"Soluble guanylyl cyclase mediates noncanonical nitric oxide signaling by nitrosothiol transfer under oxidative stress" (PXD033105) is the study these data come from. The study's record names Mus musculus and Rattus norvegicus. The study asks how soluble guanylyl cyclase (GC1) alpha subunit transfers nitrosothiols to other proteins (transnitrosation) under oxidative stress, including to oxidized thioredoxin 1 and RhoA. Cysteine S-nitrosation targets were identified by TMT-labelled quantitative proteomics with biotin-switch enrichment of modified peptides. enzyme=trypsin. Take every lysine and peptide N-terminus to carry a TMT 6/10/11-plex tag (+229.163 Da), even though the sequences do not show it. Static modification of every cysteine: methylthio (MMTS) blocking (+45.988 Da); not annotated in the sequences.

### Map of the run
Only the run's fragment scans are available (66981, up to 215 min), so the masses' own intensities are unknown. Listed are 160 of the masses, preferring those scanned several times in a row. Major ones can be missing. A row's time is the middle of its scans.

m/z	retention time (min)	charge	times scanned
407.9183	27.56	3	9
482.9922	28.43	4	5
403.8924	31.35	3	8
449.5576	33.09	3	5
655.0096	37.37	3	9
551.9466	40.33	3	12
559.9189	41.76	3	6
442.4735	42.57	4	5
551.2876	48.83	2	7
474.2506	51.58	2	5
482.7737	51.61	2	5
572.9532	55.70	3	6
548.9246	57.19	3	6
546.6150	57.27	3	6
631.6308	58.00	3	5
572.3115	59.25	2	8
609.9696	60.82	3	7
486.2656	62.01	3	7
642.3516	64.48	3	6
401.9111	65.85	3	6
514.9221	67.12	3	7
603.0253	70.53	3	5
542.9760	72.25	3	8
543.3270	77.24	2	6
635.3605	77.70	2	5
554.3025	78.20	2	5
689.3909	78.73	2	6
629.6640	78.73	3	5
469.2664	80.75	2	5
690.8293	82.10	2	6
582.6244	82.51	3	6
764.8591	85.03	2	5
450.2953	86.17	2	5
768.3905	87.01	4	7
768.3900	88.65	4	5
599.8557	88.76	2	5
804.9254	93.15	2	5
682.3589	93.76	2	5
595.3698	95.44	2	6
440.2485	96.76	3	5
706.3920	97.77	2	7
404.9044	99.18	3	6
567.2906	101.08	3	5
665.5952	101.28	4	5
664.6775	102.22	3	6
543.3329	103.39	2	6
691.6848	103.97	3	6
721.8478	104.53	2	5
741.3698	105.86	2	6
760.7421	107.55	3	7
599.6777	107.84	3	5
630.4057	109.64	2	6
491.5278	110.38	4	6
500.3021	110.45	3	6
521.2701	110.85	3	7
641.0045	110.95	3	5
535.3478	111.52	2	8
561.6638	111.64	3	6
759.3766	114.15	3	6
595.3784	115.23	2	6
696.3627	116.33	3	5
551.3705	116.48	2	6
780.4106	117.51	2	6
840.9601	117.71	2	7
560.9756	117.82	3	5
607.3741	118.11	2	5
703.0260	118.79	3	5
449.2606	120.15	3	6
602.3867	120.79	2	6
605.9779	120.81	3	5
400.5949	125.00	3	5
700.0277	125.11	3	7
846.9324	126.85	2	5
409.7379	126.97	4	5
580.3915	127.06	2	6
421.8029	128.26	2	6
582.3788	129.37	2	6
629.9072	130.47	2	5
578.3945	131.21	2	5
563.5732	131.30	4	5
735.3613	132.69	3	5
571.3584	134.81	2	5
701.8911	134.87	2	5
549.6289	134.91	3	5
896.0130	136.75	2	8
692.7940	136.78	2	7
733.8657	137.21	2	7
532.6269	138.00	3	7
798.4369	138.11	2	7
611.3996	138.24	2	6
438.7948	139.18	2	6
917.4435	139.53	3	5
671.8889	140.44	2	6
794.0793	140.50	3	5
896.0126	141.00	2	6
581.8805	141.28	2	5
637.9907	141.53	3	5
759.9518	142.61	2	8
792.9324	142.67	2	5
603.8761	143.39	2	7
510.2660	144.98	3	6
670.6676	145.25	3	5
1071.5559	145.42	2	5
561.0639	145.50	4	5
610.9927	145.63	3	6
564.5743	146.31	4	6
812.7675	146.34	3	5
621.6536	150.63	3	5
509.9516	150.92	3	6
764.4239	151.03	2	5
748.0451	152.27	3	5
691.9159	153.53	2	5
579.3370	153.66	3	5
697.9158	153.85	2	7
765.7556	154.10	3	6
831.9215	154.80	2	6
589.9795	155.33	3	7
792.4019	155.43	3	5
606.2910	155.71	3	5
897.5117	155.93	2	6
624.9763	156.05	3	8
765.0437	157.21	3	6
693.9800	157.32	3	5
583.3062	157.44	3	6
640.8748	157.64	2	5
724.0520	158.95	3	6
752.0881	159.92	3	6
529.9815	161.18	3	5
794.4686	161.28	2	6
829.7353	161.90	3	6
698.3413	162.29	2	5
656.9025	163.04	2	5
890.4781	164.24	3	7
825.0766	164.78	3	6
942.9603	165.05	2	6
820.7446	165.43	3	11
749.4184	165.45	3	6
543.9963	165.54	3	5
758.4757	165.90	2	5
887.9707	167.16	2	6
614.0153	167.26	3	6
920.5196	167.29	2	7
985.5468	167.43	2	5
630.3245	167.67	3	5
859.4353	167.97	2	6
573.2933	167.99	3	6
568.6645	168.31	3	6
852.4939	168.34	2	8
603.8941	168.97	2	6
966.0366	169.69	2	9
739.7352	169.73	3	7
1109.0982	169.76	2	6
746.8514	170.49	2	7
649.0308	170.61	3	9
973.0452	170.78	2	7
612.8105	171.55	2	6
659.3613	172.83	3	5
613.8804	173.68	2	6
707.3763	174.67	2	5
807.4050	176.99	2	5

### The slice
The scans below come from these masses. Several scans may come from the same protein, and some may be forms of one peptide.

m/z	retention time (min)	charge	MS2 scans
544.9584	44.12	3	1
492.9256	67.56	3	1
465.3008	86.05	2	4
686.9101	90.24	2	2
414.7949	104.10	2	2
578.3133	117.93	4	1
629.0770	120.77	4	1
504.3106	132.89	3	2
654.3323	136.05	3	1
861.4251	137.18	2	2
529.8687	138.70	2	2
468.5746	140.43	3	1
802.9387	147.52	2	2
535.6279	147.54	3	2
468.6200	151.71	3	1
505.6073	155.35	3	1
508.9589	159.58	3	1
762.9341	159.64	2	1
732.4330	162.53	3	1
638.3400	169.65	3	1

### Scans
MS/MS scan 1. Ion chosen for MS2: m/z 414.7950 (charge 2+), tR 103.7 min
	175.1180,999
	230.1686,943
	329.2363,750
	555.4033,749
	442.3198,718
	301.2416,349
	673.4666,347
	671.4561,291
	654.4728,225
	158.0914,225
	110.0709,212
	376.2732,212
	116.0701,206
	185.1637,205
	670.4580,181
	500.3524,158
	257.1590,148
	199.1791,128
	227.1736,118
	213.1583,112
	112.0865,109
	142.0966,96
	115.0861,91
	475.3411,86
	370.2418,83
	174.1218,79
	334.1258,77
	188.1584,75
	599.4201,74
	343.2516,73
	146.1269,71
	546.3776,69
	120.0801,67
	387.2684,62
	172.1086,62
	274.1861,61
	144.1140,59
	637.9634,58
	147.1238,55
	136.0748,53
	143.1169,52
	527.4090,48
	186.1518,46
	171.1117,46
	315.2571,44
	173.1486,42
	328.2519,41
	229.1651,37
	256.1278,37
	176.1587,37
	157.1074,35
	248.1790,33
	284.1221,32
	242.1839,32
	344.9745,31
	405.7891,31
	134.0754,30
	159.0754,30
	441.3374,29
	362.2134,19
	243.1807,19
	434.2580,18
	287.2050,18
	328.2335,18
Matches: not identified

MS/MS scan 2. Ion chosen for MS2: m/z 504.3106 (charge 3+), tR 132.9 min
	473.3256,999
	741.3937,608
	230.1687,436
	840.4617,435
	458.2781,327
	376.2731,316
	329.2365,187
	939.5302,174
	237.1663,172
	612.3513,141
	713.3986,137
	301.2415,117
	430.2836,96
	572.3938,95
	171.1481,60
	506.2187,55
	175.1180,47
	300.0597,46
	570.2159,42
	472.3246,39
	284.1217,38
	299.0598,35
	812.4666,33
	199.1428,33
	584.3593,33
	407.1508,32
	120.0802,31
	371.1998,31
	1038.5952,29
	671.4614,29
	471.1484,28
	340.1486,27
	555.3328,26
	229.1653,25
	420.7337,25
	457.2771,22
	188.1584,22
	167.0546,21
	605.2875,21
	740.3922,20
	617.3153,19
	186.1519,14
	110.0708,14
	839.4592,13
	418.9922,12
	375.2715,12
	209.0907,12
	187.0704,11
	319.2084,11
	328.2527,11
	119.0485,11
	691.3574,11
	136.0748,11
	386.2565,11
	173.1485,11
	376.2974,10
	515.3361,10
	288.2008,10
Matches: {"VEPGEVVVPK": 0.99}
From: Poly [ADP-ribose] polymerase 1 (Parp1, P27008, Rattus norvegicus)
Fragment annotation:
171.1481  internal VV-CO
187.0704  internal GE
199.1428  internal VV
230.1687  tag ion
237.1663  y2++
284.1217  internal EPG
301.2415  a1
329.2365  b1
376.2731  y1
430.2836  a2
458.2781  b2
473.3256  y2
555.3328  b3
572.3938  y3
584.3593  a4
612.3513  b4
671.4614  y4
713.3986  a5
741.3937  b5
812.4666  a6
840.4617  b6
939.5302  b7
1038.5952  b8

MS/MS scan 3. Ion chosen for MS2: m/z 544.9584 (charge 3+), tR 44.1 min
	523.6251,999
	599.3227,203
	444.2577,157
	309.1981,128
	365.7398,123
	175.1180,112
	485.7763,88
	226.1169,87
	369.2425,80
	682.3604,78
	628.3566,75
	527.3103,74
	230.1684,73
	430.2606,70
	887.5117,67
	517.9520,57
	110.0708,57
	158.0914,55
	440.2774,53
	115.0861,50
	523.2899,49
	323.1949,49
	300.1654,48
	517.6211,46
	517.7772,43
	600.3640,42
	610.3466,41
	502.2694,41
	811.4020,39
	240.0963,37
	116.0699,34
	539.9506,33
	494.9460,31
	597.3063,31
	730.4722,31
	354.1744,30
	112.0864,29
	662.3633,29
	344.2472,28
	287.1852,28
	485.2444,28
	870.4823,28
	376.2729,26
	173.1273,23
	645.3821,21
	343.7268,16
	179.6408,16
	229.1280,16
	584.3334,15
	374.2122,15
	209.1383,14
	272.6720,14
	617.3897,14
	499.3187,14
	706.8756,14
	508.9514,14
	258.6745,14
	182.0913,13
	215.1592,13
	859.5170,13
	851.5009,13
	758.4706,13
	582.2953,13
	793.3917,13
Matches: {"RASTIEM(+15.99)PQQAR": 0.99}
From: Phospholamban (Pln, P61016, Rattus norvegicus)
Fragment annotation:
112.0864  Imm-R-NH3
158.0914  y1-NH3
175.1180  y1
229.1280  y2-NH3
230.1684  tag ion
272.6720  b3++
300.1654  y5++
323.1949  b4++
354.1744  internal PQQ
374.2122  y3
440.2774  b2-NH3
444.2577  b6++
485.2444  y4-NH3
502.2694  y4
517.7772  b7++
523.6251  p-CH4SO+++
527.3103  b3-NH3
582.2953  y5-NH3
599.3227  y5
617.3897  a4
628.3566  b4-NH3
645.3821  b4
682.3604  y6-CH4SO
730.4722  a5
758.4706  b5
811.4020  y7-CH4SO
859.5170  a6
870.4823  b6-NH3
887.5117  b6

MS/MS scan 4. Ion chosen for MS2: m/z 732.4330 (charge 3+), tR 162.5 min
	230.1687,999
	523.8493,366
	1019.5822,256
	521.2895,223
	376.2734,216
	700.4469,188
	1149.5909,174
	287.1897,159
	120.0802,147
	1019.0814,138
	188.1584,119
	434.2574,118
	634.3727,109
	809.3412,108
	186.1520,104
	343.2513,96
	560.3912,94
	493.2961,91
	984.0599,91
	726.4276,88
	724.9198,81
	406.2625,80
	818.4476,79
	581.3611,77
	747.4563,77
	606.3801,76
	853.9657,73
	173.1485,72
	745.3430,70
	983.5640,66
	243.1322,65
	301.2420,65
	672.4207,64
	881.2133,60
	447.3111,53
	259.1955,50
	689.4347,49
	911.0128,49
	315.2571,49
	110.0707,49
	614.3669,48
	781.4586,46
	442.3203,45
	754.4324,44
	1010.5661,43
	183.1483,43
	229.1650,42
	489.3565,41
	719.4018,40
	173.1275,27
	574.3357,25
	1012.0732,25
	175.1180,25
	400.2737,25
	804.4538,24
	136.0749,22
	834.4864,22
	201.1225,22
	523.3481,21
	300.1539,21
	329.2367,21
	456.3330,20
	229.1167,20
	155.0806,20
Matches: {"GFSLLSAEDKEALK": 0.99}
From: Poly [ADP-ribose] polymerase 1 (Parp1, P27008, Rattus norvegicus)
Fragment annotation:
120.0802  Imm-F
173.1275  internal SL-CO
201.1225  internal SL
230.1687  tag ion
259.1955  a1
287.1897  b1
376.2734  y1
406.2625  a2
434.2574  b2
489.3565  y2
493.2961  a3
521.2895  b3
523.8493  y5++
560.3912  y3
581.3611  y6++
606.3801  a4
634.3727  b4
689.4347  y4
724.9198  y9++
726.4276  p-H2O+++
747.4563  b5
781.4586  y10++
818.4476  b11++
834.4864  b6
853.9657  b12++
1149.5909  b9

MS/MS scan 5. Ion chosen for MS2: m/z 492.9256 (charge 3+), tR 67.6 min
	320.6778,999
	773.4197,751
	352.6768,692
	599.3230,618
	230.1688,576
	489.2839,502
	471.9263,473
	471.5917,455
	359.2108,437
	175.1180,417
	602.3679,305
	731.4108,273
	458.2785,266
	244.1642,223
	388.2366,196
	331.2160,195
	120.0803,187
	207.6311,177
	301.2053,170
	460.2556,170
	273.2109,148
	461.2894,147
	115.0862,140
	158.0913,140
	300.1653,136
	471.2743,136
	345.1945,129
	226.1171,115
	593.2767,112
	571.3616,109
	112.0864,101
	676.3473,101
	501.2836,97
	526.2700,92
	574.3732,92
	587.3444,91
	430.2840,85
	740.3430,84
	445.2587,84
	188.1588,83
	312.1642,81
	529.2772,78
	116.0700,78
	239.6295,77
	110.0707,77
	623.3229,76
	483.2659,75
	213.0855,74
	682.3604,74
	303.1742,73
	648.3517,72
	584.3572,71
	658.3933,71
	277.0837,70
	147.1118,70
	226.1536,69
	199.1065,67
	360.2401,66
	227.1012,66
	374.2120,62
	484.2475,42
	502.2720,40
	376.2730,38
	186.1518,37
Compared with scan 3, this peptide measures about 156.10 Da lighter. Shared peaks include scan 3's y1, y3, y4, y5 and y5++. Shifted by that mass: that scan's b4 to 489.2839 (b3 here), b5 to 602.3679 (b4 here), b6 to 731.4108 (b5 here).
Matches: {"ASTIEM(+15.99)PQQAR": 0.99}
From: Phospholamban (Pln, P61016, Rattus norvegicus)
Fragment annotation:
112.0864  Imm-R-NH3
158.0913  y1-NH3
175.1180  y1
230.1688  tag ion
273.2109  a1
300.1653  y5++
301.2053  b1
360.2401  a2
374.2120  y3
388.2366  b2
461.2894  a3
471.2743  b3-H2O
471.5917  p-CH4SO+++
471.9263  p-CH4SO+++ iso1
489.2839  b3
502.2720  y4
574.3732  a4
584.3572  b4-H2O
599.3230  y5
602.3679  b4
682.3604  y6-CH4SO
731.4108  b5

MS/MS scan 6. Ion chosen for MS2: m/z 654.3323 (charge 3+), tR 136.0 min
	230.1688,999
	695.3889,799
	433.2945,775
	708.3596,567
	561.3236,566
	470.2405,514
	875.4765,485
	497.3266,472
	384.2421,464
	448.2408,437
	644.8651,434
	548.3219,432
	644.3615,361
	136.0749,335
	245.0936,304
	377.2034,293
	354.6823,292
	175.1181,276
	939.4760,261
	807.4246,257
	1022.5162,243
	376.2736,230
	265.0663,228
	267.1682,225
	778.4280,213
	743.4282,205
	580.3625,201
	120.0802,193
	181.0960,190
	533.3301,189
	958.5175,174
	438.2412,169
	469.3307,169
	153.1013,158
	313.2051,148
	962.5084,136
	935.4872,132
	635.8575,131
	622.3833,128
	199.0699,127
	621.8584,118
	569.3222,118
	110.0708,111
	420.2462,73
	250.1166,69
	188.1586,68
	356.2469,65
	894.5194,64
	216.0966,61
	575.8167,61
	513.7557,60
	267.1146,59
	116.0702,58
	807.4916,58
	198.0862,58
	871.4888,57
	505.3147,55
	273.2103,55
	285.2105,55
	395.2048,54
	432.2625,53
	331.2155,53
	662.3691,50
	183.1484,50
Matches: {"M(+31.99)AIMVQSPM(+15.99)FDGK": 0.45, "MAIM(+31.99)VQSPM(+15.99)FDGK": 0.40}
Positional isomers that this scan does not fully resolve.
From: Poly [ADP-ribose] polymerase 1 (Parp1, P27008, Rattus norvegicus)
Fragment annotation (top candidate):
120.0802  Imm-F
230.1688  tag ion
376.2736  y1
433.2945  y2
438.2412  y6-CH4SO++
470.2405  y6++
513.7557  y7++
548.3219  y3
695.3889  y4
708.3596  b4
778.4280  y5-CH4SO
807.4246  b5
875.4765  y6-CH4SO
935.4872  b6
939.4760  y6
962.5084  y7-CH4SO
1022.5162  b7

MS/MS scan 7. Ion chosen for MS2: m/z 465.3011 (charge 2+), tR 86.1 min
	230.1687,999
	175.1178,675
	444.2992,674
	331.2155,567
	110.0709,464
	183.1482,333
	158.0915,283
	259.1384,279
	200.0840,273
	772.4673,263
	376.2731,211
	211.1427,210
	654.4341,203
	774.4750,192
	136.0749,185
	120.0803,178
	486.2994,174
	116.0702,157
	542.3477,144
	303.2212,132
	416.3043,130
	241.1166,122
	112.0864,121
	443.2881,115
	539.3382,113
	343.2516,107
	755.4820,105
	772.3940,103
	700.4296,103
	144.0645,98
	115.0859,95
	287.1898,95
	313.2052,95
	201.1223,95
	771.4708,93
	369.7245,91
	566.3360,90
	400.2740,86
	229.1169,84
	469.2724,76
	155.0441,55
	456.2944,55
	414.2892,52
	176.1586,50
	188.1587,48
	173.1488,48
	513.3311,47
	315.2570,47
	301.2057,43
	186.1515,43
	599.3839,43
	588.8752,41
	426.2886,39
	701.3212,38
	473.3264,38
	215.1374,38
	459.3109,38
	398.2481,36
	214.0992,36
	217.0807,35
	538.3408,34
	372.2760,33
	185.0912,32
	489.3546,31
Matches: none found

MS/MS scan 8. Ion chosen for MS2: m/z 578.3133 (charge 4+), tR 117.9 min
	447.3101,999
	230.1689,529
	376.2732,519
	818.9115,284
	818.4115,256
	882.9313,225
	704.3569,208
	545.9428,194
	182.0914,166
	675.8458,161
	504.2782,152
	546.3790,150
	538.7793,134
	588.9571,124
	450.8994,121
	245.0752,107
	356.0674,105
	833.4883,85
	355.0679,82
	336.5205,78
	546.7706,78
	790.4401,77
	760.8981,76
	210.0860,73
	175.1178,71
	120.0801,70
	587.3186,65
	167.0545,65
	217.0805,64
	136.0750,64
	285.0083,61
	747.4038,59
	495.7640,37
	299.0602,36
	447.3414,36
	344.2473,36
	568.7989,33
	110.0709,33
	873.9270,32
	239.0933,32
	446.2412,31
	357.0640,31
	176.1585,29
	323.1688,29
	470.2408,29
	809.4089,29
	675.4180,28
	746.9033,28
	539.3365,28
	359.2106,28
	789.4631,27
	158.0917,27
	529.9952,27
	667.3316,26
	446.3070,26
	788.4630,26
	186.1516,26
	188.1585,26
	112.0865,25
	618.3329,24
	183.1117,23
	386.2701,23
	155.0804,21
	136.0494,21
Matches: {"RKCDEVDGIDEVAK": 0.99}
From: Poly [ADP-ribose] polymerase 1 (Parp1, P27008, Rattus norvegicus)
Fragment annotation:
112.0865  Imm-R-NH3
217.0805  internal DE-CO
230.1689  tag ion
245.0752  internal DE
336.5205  b4+++
376.2732  y1
386.2701  b1
447.3101  y2
450.8994  b7+++
495.7640  b4-NH3++
504.2782  b4++
545.9428  b10+++
546.3790  y3
568.7989  b5++
588.9571  b11+++
618.3329  b6++
667.3316  b7-NH3++
675.4180  y4
675.8458  b7++
704.3569  b8++
760.8981  b9++
790.4401  y5
809.4089  b10-H2O++
818.4115  b10++
818.9115  b10++ iso1
873.9270  b11-H2O++
882.9313  b11++

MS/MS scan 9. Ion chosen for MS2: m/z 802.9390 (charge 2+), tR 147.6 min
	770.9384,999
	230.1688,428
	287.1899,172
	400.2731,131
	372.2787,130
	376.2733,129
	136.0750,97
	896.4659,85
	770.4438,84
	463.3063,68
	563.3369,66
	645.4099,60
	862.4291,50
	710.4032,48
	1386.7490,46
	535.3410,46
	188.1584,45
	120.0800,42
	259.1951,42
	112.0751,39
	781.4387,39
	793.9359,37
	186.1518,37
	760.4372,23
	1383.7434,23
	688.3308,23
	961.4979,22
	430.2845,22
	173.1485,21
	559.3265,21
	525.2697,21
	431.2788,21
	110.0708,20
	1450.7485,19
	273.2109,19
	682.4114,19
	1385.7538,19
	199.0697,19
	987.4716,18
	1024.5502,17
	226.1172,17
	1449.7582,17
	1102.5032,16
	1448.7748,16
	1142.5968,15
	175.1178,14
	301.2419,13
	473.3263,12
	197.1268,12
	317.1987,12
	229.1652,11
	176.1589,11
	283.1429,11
Matches: {"GIYFADM(+15.99)VSK": 0.99}
From: Poly [ADP-ribose] polymerase 1 (Parp1, P27008, Rattus norvegicus)
Fragment annotation:
120.0800  Imm-F
136.0750  Imm-Y
230.1688  tag ion
259.1951  a1
287.1899  b1
372.2787  a2
376.2733  y1
400.2731  b2
463.3063  y2
535.3410  a3
563.3369  b3
645.4099  y4-CH4SO
682.4114  a4
710.4032  b4
760.4372  y5-CH4SO
770.9384  p-CH4SO++
781.4387  b5
793.9359  p-H2O++
896.4659  b6

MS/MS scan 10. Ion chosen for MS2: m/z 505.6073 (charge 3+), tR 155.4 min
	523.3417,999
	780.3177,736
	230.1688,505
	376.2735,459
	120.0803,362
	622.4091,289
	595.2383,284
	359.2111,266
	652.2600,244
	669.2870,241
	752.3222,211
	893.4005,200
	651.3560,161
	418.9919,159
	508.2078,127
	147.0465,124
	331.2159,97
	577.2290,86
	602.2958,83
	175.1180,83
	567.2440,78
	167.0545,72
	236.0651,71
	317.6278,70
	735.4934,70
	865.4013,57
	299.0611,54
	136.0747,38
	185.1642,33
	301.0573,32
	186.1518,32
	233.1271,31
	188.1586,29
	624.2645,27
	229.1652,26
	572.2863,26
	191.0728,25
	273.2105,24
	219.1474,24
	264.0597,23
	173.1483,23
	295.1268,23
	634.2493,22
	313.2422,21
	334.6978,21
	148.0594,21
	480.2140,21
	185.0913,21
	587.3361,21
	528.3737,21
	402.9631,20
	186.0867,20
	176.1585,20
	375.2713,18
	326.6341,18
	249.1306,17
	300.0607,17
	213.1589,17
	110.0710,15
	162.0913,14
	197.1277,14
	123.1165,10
Matches: {"ECSGQLVFK": 0.99}
From: Poly [ADP-ribose] polymerase 1 (Parp1, P27008, Rattus norvegicus)
Fragment annotation:
120.0803  Imm-F
185.1642  internal LV-CO
186.0867  internal GQ
213.1589  internal LV
230.1688  tag ion
331.2159  a1
359.2111  b1
376.2735  y1
480.2140  a2
508.2078  b2
523.3417  y2
567.2440  a3
577.2290  b3-H2O
595.2383  b3
622.4091  y3
624.2645  a4
634.2493  b4-H2O
652.2600  b4
735.4934  y4
752.3222  a5
780.3177  b5
865.4013  a6
893.4005  b6

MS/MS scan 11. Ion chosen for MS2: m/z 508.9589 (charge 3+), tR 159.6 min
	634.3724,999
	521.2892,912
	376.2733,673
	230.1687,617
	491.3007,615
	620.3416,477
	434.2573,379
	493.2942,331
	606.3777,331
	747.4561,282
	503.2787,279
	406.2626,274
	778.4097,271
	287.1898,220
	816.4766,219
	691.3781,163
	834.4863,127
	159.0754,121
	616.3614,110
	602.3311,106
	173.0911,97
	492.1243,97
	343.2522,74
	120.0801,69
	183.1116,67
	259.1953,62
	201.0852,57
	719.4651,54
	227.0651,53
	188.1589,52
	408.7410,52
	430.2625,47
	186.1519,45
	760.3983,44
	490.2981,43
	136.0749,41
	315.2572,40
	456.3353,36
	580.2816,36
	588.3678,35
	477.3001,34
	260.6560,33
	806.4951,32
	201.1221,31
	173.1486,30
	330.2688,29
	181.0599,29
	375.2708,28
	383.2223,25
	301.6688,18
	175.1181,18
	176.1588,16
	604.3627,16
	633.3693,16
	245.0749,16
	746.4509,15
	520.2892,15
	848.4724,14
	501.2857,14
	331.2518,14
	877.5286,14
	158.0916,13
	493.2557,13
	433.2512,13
Relative to scan 4, this peptide measures about 670.42 Da lighter. Shared peaks include scan 4's b1, b2, b3, b4, b5, b6 and y1.
Matches: {"GFSLLSAEDK": 0.99}
From: Poly [ADP-ribose] polymerase 1 (Parp1, P27008, Rattus norvegicus)
Fragment annotation:
120.0801  Imm-F
159.0754  internal SA
173.0911  internal AE-CO
183.1116  internal SL-H2O
201.0852  internal AE
201.1221  internal SL
227.0651  internal ED-H2O
230.1687  tag ion
245.0749  internal ED
259.1953  a1
287.1898  b1
301.6688  y3-H2O++
376.2733  y1
406.2626  a2
434.2573  b2
491.3007  y2
493.2942  a3
503.2787  p-NH3+++
521.2892  b3
602.3311  y3-H2O
606.3777  a4
616.3614  b4-H2O
620.3416  y3
634.3724  b4
691.3781  y4
719.4651  a5
747.4561  b5
760.3983  y5-H2O
778.4097  y5
806.4951  a6
816.4766  b6-H2O
834.4863  b6

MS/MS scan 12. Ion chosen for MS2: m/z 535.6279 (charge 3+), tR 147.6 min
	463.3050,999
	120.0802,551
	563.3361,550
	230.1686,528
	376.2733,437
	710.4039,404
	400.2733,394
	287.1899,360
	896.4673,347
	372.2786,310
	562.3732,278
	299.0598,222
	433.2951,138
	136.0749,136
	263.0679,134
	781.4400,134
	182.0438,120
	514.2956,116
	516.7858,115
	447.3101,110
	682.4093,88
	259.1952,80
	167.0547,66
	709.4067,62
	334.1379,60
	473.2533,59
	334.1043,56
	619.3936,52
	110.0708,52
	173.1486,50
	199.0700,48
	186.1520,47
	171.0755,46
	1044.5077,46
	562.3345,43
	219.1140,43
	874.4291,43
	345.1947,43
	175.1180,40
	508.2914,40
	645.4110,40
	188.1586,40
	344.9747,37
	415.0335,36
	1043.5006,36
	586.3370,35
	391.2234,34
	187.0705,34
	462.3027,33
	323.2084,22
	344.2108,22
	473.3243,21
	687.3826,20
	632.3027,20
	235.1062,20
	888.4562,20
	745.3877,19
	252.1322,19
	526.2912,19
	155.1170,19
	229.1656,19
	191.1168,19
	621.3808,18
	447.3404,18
Same neutral mass as scan 9, at another charge and at about the same time. The peaks in common include that scan's b1, b2, b3, b4, b5, b6, y1 and y2.
Matches: {"GIYFADM(+15.99)VSK": 0.99}
From: Poly [ADP-ribose] polymerase 1 (Parp1, P27008, Rattus norvegicus)
Fragment annotation:
120.0802  Imm-F
136.0749  Imm-Y
187.0705  internal AD
230.1686  tag ion
259.1952  a1
263.0679  internal DM(+15.99)
287.1899  b1
334.1043  internal ADM(+15.99)
334.1379  internal FAD
372.2786  a2
376.2733  y1
400.2733  b2
463.3050  y2
514.2956  p-CH4SO+++
562.3732  y3
563.3361  b3
645.4110  y4-CH4SO
682.4093  a4
709.4067  y4
710.4039  b4
781.4400  b5
896.4673  b6
1043.5006  b7
1044.5077  b7 iso1

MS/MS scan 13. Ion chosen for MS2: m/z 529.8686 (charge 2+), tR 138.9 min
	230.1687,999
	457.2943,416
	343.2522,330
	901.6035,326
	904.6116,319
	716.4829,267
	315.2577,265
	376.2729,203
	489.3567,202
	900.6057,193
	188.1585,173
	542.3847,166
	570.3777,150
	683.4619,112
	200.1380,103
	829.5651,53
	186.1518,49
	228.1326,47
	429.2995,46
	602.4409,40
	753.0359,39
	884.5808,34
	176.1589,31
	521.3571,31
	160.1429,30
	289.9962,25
Matches: unassigned

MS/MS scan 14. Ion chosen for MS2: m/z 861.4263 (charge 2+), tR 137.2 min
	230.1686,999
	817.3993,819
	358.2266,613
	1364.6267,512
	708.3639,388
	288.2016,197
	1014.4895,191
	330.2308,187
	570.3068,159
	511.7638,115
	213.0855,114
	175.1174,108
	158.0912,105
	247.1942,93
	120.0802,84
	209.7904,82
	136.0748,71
Matches: {"QPDTEVDGFSELR": 0.90}
From: Poly [ADP-ribose] polymerase 1 (Parp1, P27008, Rattus norvegicus)
Fragment annotation:
120.0802  Imm-F
158.0912  y1-NH3
175.1174  y1
213.0855  internal PD
230.1686  tag ion
288.2016  y2
330.2308  a1
358.2266  b1
570.3068  b3
708.3639  y6
1014.4895  b7
1364.6267  y12

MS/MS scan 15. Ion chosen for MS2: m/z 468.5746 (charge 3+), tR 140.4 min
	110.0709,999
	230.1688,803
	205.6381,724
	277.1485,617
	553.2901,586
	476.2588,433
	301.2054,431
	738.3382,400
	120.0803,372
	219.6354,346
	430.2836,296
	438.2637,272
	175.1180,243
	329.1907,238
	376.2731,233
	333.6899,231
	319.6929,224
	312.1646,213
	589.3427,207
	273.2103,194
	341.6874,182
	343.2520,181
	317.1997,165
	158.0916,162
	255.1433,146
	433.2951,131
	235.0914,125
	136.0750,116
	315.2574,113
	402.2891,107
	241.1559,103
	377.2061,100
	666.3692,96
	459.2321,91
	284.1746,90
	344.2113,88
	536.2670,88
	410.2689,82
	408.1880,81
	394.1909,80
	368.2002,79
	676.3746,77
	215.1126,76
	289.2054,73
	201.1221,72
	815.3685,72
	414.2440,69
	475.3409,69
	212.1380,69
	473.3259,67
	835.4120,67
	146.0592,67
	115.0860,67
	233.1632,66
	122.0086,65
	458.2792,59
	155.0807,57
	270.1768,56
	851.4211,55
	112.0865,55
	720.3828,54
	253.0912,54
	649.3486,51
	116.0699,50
Matches: {"AHDLCLFGPR": 0.99}
From: Gamma-interferon-inducible lysosomal thiol reductase (Ifi30, Q499T2, Rattus norvegicus)
Fragment annotation:
110.0709  Imm-H
112.0865  Imm-R-NH3
120.0803  Imm-F
155.0807  internal GP
158.0916  y1-NH3
175.1180  y1
219.6354  b2++
230.1688  tag ion
253.0912  internal HD
255.1433  y2-NH3
273.2103  a1
277.1485  b3++
301.2054  b1
312.1646  y3-NH3
329.1907  y3
333.6899  b4++
408.1880  b5++
410.2689  a2
438.2637  b2
459.2321  y4-NH3
476.2588  y4
553.2901  b3
589.3427  y5
666.3692  b4
738.3382  y6
815.3685  b5
851.4211  y7

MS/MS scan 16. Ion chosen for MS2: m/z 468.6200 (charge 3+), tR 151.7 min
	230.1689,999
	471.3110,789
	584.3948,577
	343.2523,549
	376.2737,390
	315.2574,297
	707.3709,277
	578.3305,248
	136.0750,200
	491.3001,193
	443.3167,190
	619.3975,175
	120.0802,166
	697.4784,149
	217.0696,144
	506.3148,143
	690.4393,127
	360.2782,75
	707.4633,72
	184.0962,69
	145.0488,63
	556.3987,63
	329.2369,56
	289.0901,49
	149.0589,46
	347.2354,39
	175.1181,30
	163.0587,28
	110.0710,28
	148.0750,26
Matches: {"LQLLESDK": 0.99}
From: Poly [ADP-ribose] polymerase 1 (Parp1, P27008, Rattus norvegicus)
Fragment annotation:
230.1689  tag ion
315.2574  a1
343.2523  b1
376.2737  y1
443.3167  a2
471.3110  b2
491.3001  y2
556.3987  a3
578.3305  y3
584.3948  b3
697.4784  b4
707.3709  y4

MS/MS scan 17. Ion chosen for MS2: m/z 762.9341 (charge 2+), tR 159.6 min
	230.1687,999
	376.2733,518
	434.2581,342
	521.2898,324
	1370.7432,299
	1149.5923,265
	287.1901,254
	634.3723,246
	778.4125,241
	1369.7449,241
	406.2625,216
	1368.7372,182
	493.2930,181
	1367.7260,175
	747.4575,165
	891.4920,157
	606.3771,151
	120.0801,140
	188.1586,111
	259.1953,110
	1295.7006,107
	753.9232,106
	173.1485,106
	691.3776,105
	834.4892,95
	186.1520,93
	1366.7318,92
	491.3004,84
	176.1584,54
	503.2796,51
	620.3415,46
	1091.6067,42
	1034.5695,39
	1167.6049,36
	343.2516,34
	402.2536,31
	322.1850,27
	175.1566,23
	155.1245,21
Same neutral mass as scan 11, at another charge and at about the same time. The peaks in common include scan 11's b4, b5, b6, y1, y2, y3, y4 and y5.
Matches: {"GFSLLSAEDK": 0.99}
From: Poly [ADP-ribose] polymerase 1 (Parp1, P27008, Rattus norvegicus)
Fragment annotation:
120.0801  Imm-F
230.1687  tag ion
259.1953  a1
287.1901  b1
376.2733  y1
406.2625  a2
434.2581  b2
491.3004  y2
493.2930  a3
503.2796  b3-H2O
521.2898  b3
606.3771  a4
620.3415  y3
634.3723  b4
691.3776  y4
747.4575  b5
753.9232  p-H2O++
778.4125  y5
834.4892  b6
891.4920  y6
1034.5695  b8
1091.6067  y8
1149.5923  b9

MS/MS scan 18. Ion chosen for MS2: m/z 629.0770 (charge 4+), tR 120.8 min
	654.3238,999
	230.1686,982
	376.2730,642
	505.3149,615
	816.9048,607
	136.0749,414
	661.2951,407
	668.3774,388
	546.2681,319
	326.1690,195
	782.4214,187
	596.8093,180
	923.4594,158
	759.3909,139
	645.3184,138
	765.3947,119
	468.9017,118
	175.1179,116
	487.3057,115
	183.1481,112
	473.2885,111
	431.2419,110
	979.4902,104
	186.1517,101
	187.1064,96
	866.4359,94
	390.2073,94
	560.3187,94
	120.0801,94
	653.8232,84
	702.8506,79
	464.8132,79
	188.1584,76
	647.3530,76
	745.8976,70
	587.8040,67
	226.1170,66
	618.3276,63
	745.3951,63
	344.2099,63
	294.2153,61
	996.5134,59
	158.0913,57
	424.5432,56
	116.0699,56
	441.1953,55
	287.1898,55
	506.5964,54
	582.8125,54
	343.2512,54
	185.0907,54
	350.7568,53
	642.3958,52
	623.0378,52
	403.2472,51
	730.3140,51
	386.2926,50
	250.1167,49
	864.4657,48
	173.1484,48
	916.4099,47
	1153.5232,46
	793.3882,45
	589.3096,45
Matches: {"GGSDDSSKDPIDVNYEK": 0.99}
From: Poly [ADP-ribose] polymerase 1 (Parp1, P27008, Rattus norvegicus)
Fragment annotation:
136.0749  Imm-Y
230.1686  tag ion
287.1898  b1
326.1690  internal DPI
344.2099  b2
376.2730  y1
403.2472  a3
431.2419  b3
441.1953  internal DPID
473.2885  internal KD
487.3057  y2-H2O
505.3149  y2
546.2681  b4
560.3187  y10+++
587.8040  b8-H2O++
596.8093  b8++
645.3184  b9-H2O++
647.3530  internal DSSK
654.3238  b9++
661.2951  b5
668.3774  y3
702.8506  b10++
730.3140  b6-H2O
759.3909  b11++
765.3947  y4-NH3
782.4214  y4
816.9048  b12++
864.4657  y5-NH3
866.4359  b13++
923.4594  b14++
979.4902  y6-NH3
996.5134  y6

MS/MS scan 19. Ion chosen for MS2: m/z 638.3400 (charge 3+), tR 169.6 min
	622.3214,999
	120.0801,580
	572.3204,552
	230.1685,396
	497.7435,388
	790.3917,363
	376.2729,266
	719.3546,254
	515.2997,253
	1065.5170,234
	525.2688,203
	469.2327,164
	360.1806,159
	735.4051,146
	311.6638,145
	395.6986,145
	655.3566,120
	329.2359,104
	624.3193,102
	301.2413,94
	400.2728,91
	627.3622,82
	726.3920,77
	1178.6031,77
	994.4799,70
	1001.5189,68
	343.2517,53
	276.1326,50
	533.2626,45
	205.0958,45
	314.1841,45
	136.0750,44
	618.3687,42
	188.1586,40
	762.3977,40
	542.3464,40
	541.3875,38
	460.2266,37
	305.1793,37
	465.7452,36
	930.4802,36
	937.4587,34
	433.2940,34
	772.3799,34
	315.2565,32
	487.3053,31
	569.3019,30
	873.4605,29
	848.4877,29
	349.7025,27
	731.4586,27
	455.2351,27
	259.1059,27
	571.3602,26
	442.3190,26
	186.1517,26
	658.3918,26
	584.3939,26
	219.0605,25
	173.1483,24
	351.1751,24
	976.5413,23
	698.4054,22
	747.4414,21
Matches: {"VADGM(+15.99)AFGALLPCK": 0.99}
From: Poly [ADP-ribose] polymerase 1 (Parp1, P27008, Rattus norvegicus)
Fragment annotation:
120.0801  Imm-F
205.0958  internal FG
230.1685  tag ion
276.1326  internal AFG
301.2413  a1
311.6638  y3++
329.2359  b1
376.2729  y1
400.2728  b2
487.3053  a3
515.2997  b3
525.2688  y2
572.3204  b4
622.3214  y3
655.3566  b5-CH4SO
719.3546  b5
726.3920  b6-CH4SO
735.4051  y4
762.3977  a6
772.3799  b6-H2O
790.3917  b6
848.4877  y5
873.4605  b7-CH4SO
930.4802  b8-CH4SO
937.4587  b7
976.5413  y7
994.4799  b8
1001.5189  b9-CH4SO
1065.5170  b9
1178.6031  b10

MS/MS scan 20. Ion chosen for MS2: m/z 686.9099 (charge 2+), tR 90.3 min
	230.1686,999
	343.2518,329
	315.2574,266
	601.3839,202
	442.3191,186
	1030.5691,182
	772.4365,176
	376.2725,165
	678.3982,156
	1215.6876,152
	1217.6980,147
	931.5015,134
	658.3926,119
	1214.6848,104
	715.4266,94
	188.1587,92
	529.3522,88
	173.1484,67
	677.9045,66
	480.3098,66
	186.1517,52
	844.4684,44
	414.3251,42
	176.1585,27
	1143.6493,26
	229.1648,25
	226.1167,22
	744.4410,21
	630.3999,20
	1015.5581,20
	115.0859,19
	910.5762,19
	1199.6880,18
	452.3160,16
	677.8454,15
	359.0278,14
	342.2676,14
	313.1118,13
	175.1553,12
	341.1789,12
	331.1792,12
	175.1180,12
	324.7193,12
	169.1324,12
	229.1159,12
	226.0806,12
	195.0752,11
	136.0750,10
Matches: {"IVSENPQK": 0.99}
From: Acyl-CoA synthetase family member 3 (Acsf3, D3ZUX7, Rattus norvegicus)
Fragment annotation:
226.1167  internal PQ
230.1686  tag ion
315.2574  a1
343.2518  b1
376.2725  y1
414.3251  a2
442.3191  b2
529.3522  b3
601.3839  y3
630.3999  a4
658.3926  b4
677.9045  p-H2O++
678.3982  p-NH3++
715.4266  y4
744.4410  a5
772.4365  b5
844.4684  y5
931.5015  y6
1030.5691  y7

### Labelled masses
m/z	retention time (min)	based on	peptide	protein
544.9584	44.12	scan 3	RASTIEM(+15.99)PQQAR	Pln
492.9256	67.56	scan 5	ASTIEM(+15.99)PQQAR	Pln
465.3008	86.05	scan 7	unknown	-
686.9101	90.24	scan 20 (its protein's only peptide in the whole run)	IVSENPQK	Acsf3 (rests on one peptide)
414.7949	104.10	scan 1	unknown	-
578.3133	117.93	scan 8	RKCDEVDGIDEVAK	Parp1
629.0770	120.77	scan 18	GGSDDSSKDPIDVNYEK	Parp1
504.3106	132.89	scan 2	VEPGEVVVPK	Parp1
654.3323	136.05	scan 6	M(+31.99)AIMVQSPM(+15.99)FDGK (site uncertain)	Parp1
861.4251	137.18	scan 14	QPDTEVDGFSELR	Parp1
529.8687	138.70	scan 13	unknown	-
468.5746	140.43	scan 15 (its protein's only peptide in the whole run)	AHDLCLFGPR	Ifi30 (rests on one peptide)
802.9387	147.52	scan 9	GIYFADM(+15.99)VSK	Parp1
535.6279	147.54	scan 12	GIYFADM(+15.99)VSK	Parp1
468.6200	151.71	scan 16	LQLLESDK	Parp1
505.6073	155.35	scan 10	ECSGQLVFK	Parp1
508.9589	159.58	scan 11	GFSLLSAEDK	Parp1
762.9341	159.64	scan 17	GFSLLSAEDK	Parp1
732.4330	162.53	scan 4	GFSLLSAEDKEALK	Parp1
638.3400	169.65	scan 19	VADGM(+15.99)AFGALLPCK	Parp1

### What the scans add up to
- Scans 2, 4, 6, 8, 9, 10, 11, 12, 14, 16, 17, 18 and 19: 11 peptides of Poly [ADP-ribose] polymerase 1 (Parp1, P27008, Rattus norvegicus). These scans cover residues 35-47, 66-78, 183-196, 208-221, 284-306, 488-497, 572-579, 780-796 and 894-903 of its 1014 residues.
- Scans 3 and 5: 2 peptides of Phospholamban (Pln, P61016, Rattus norvegicus). These scans cover residues 14-25 of its 52 residues.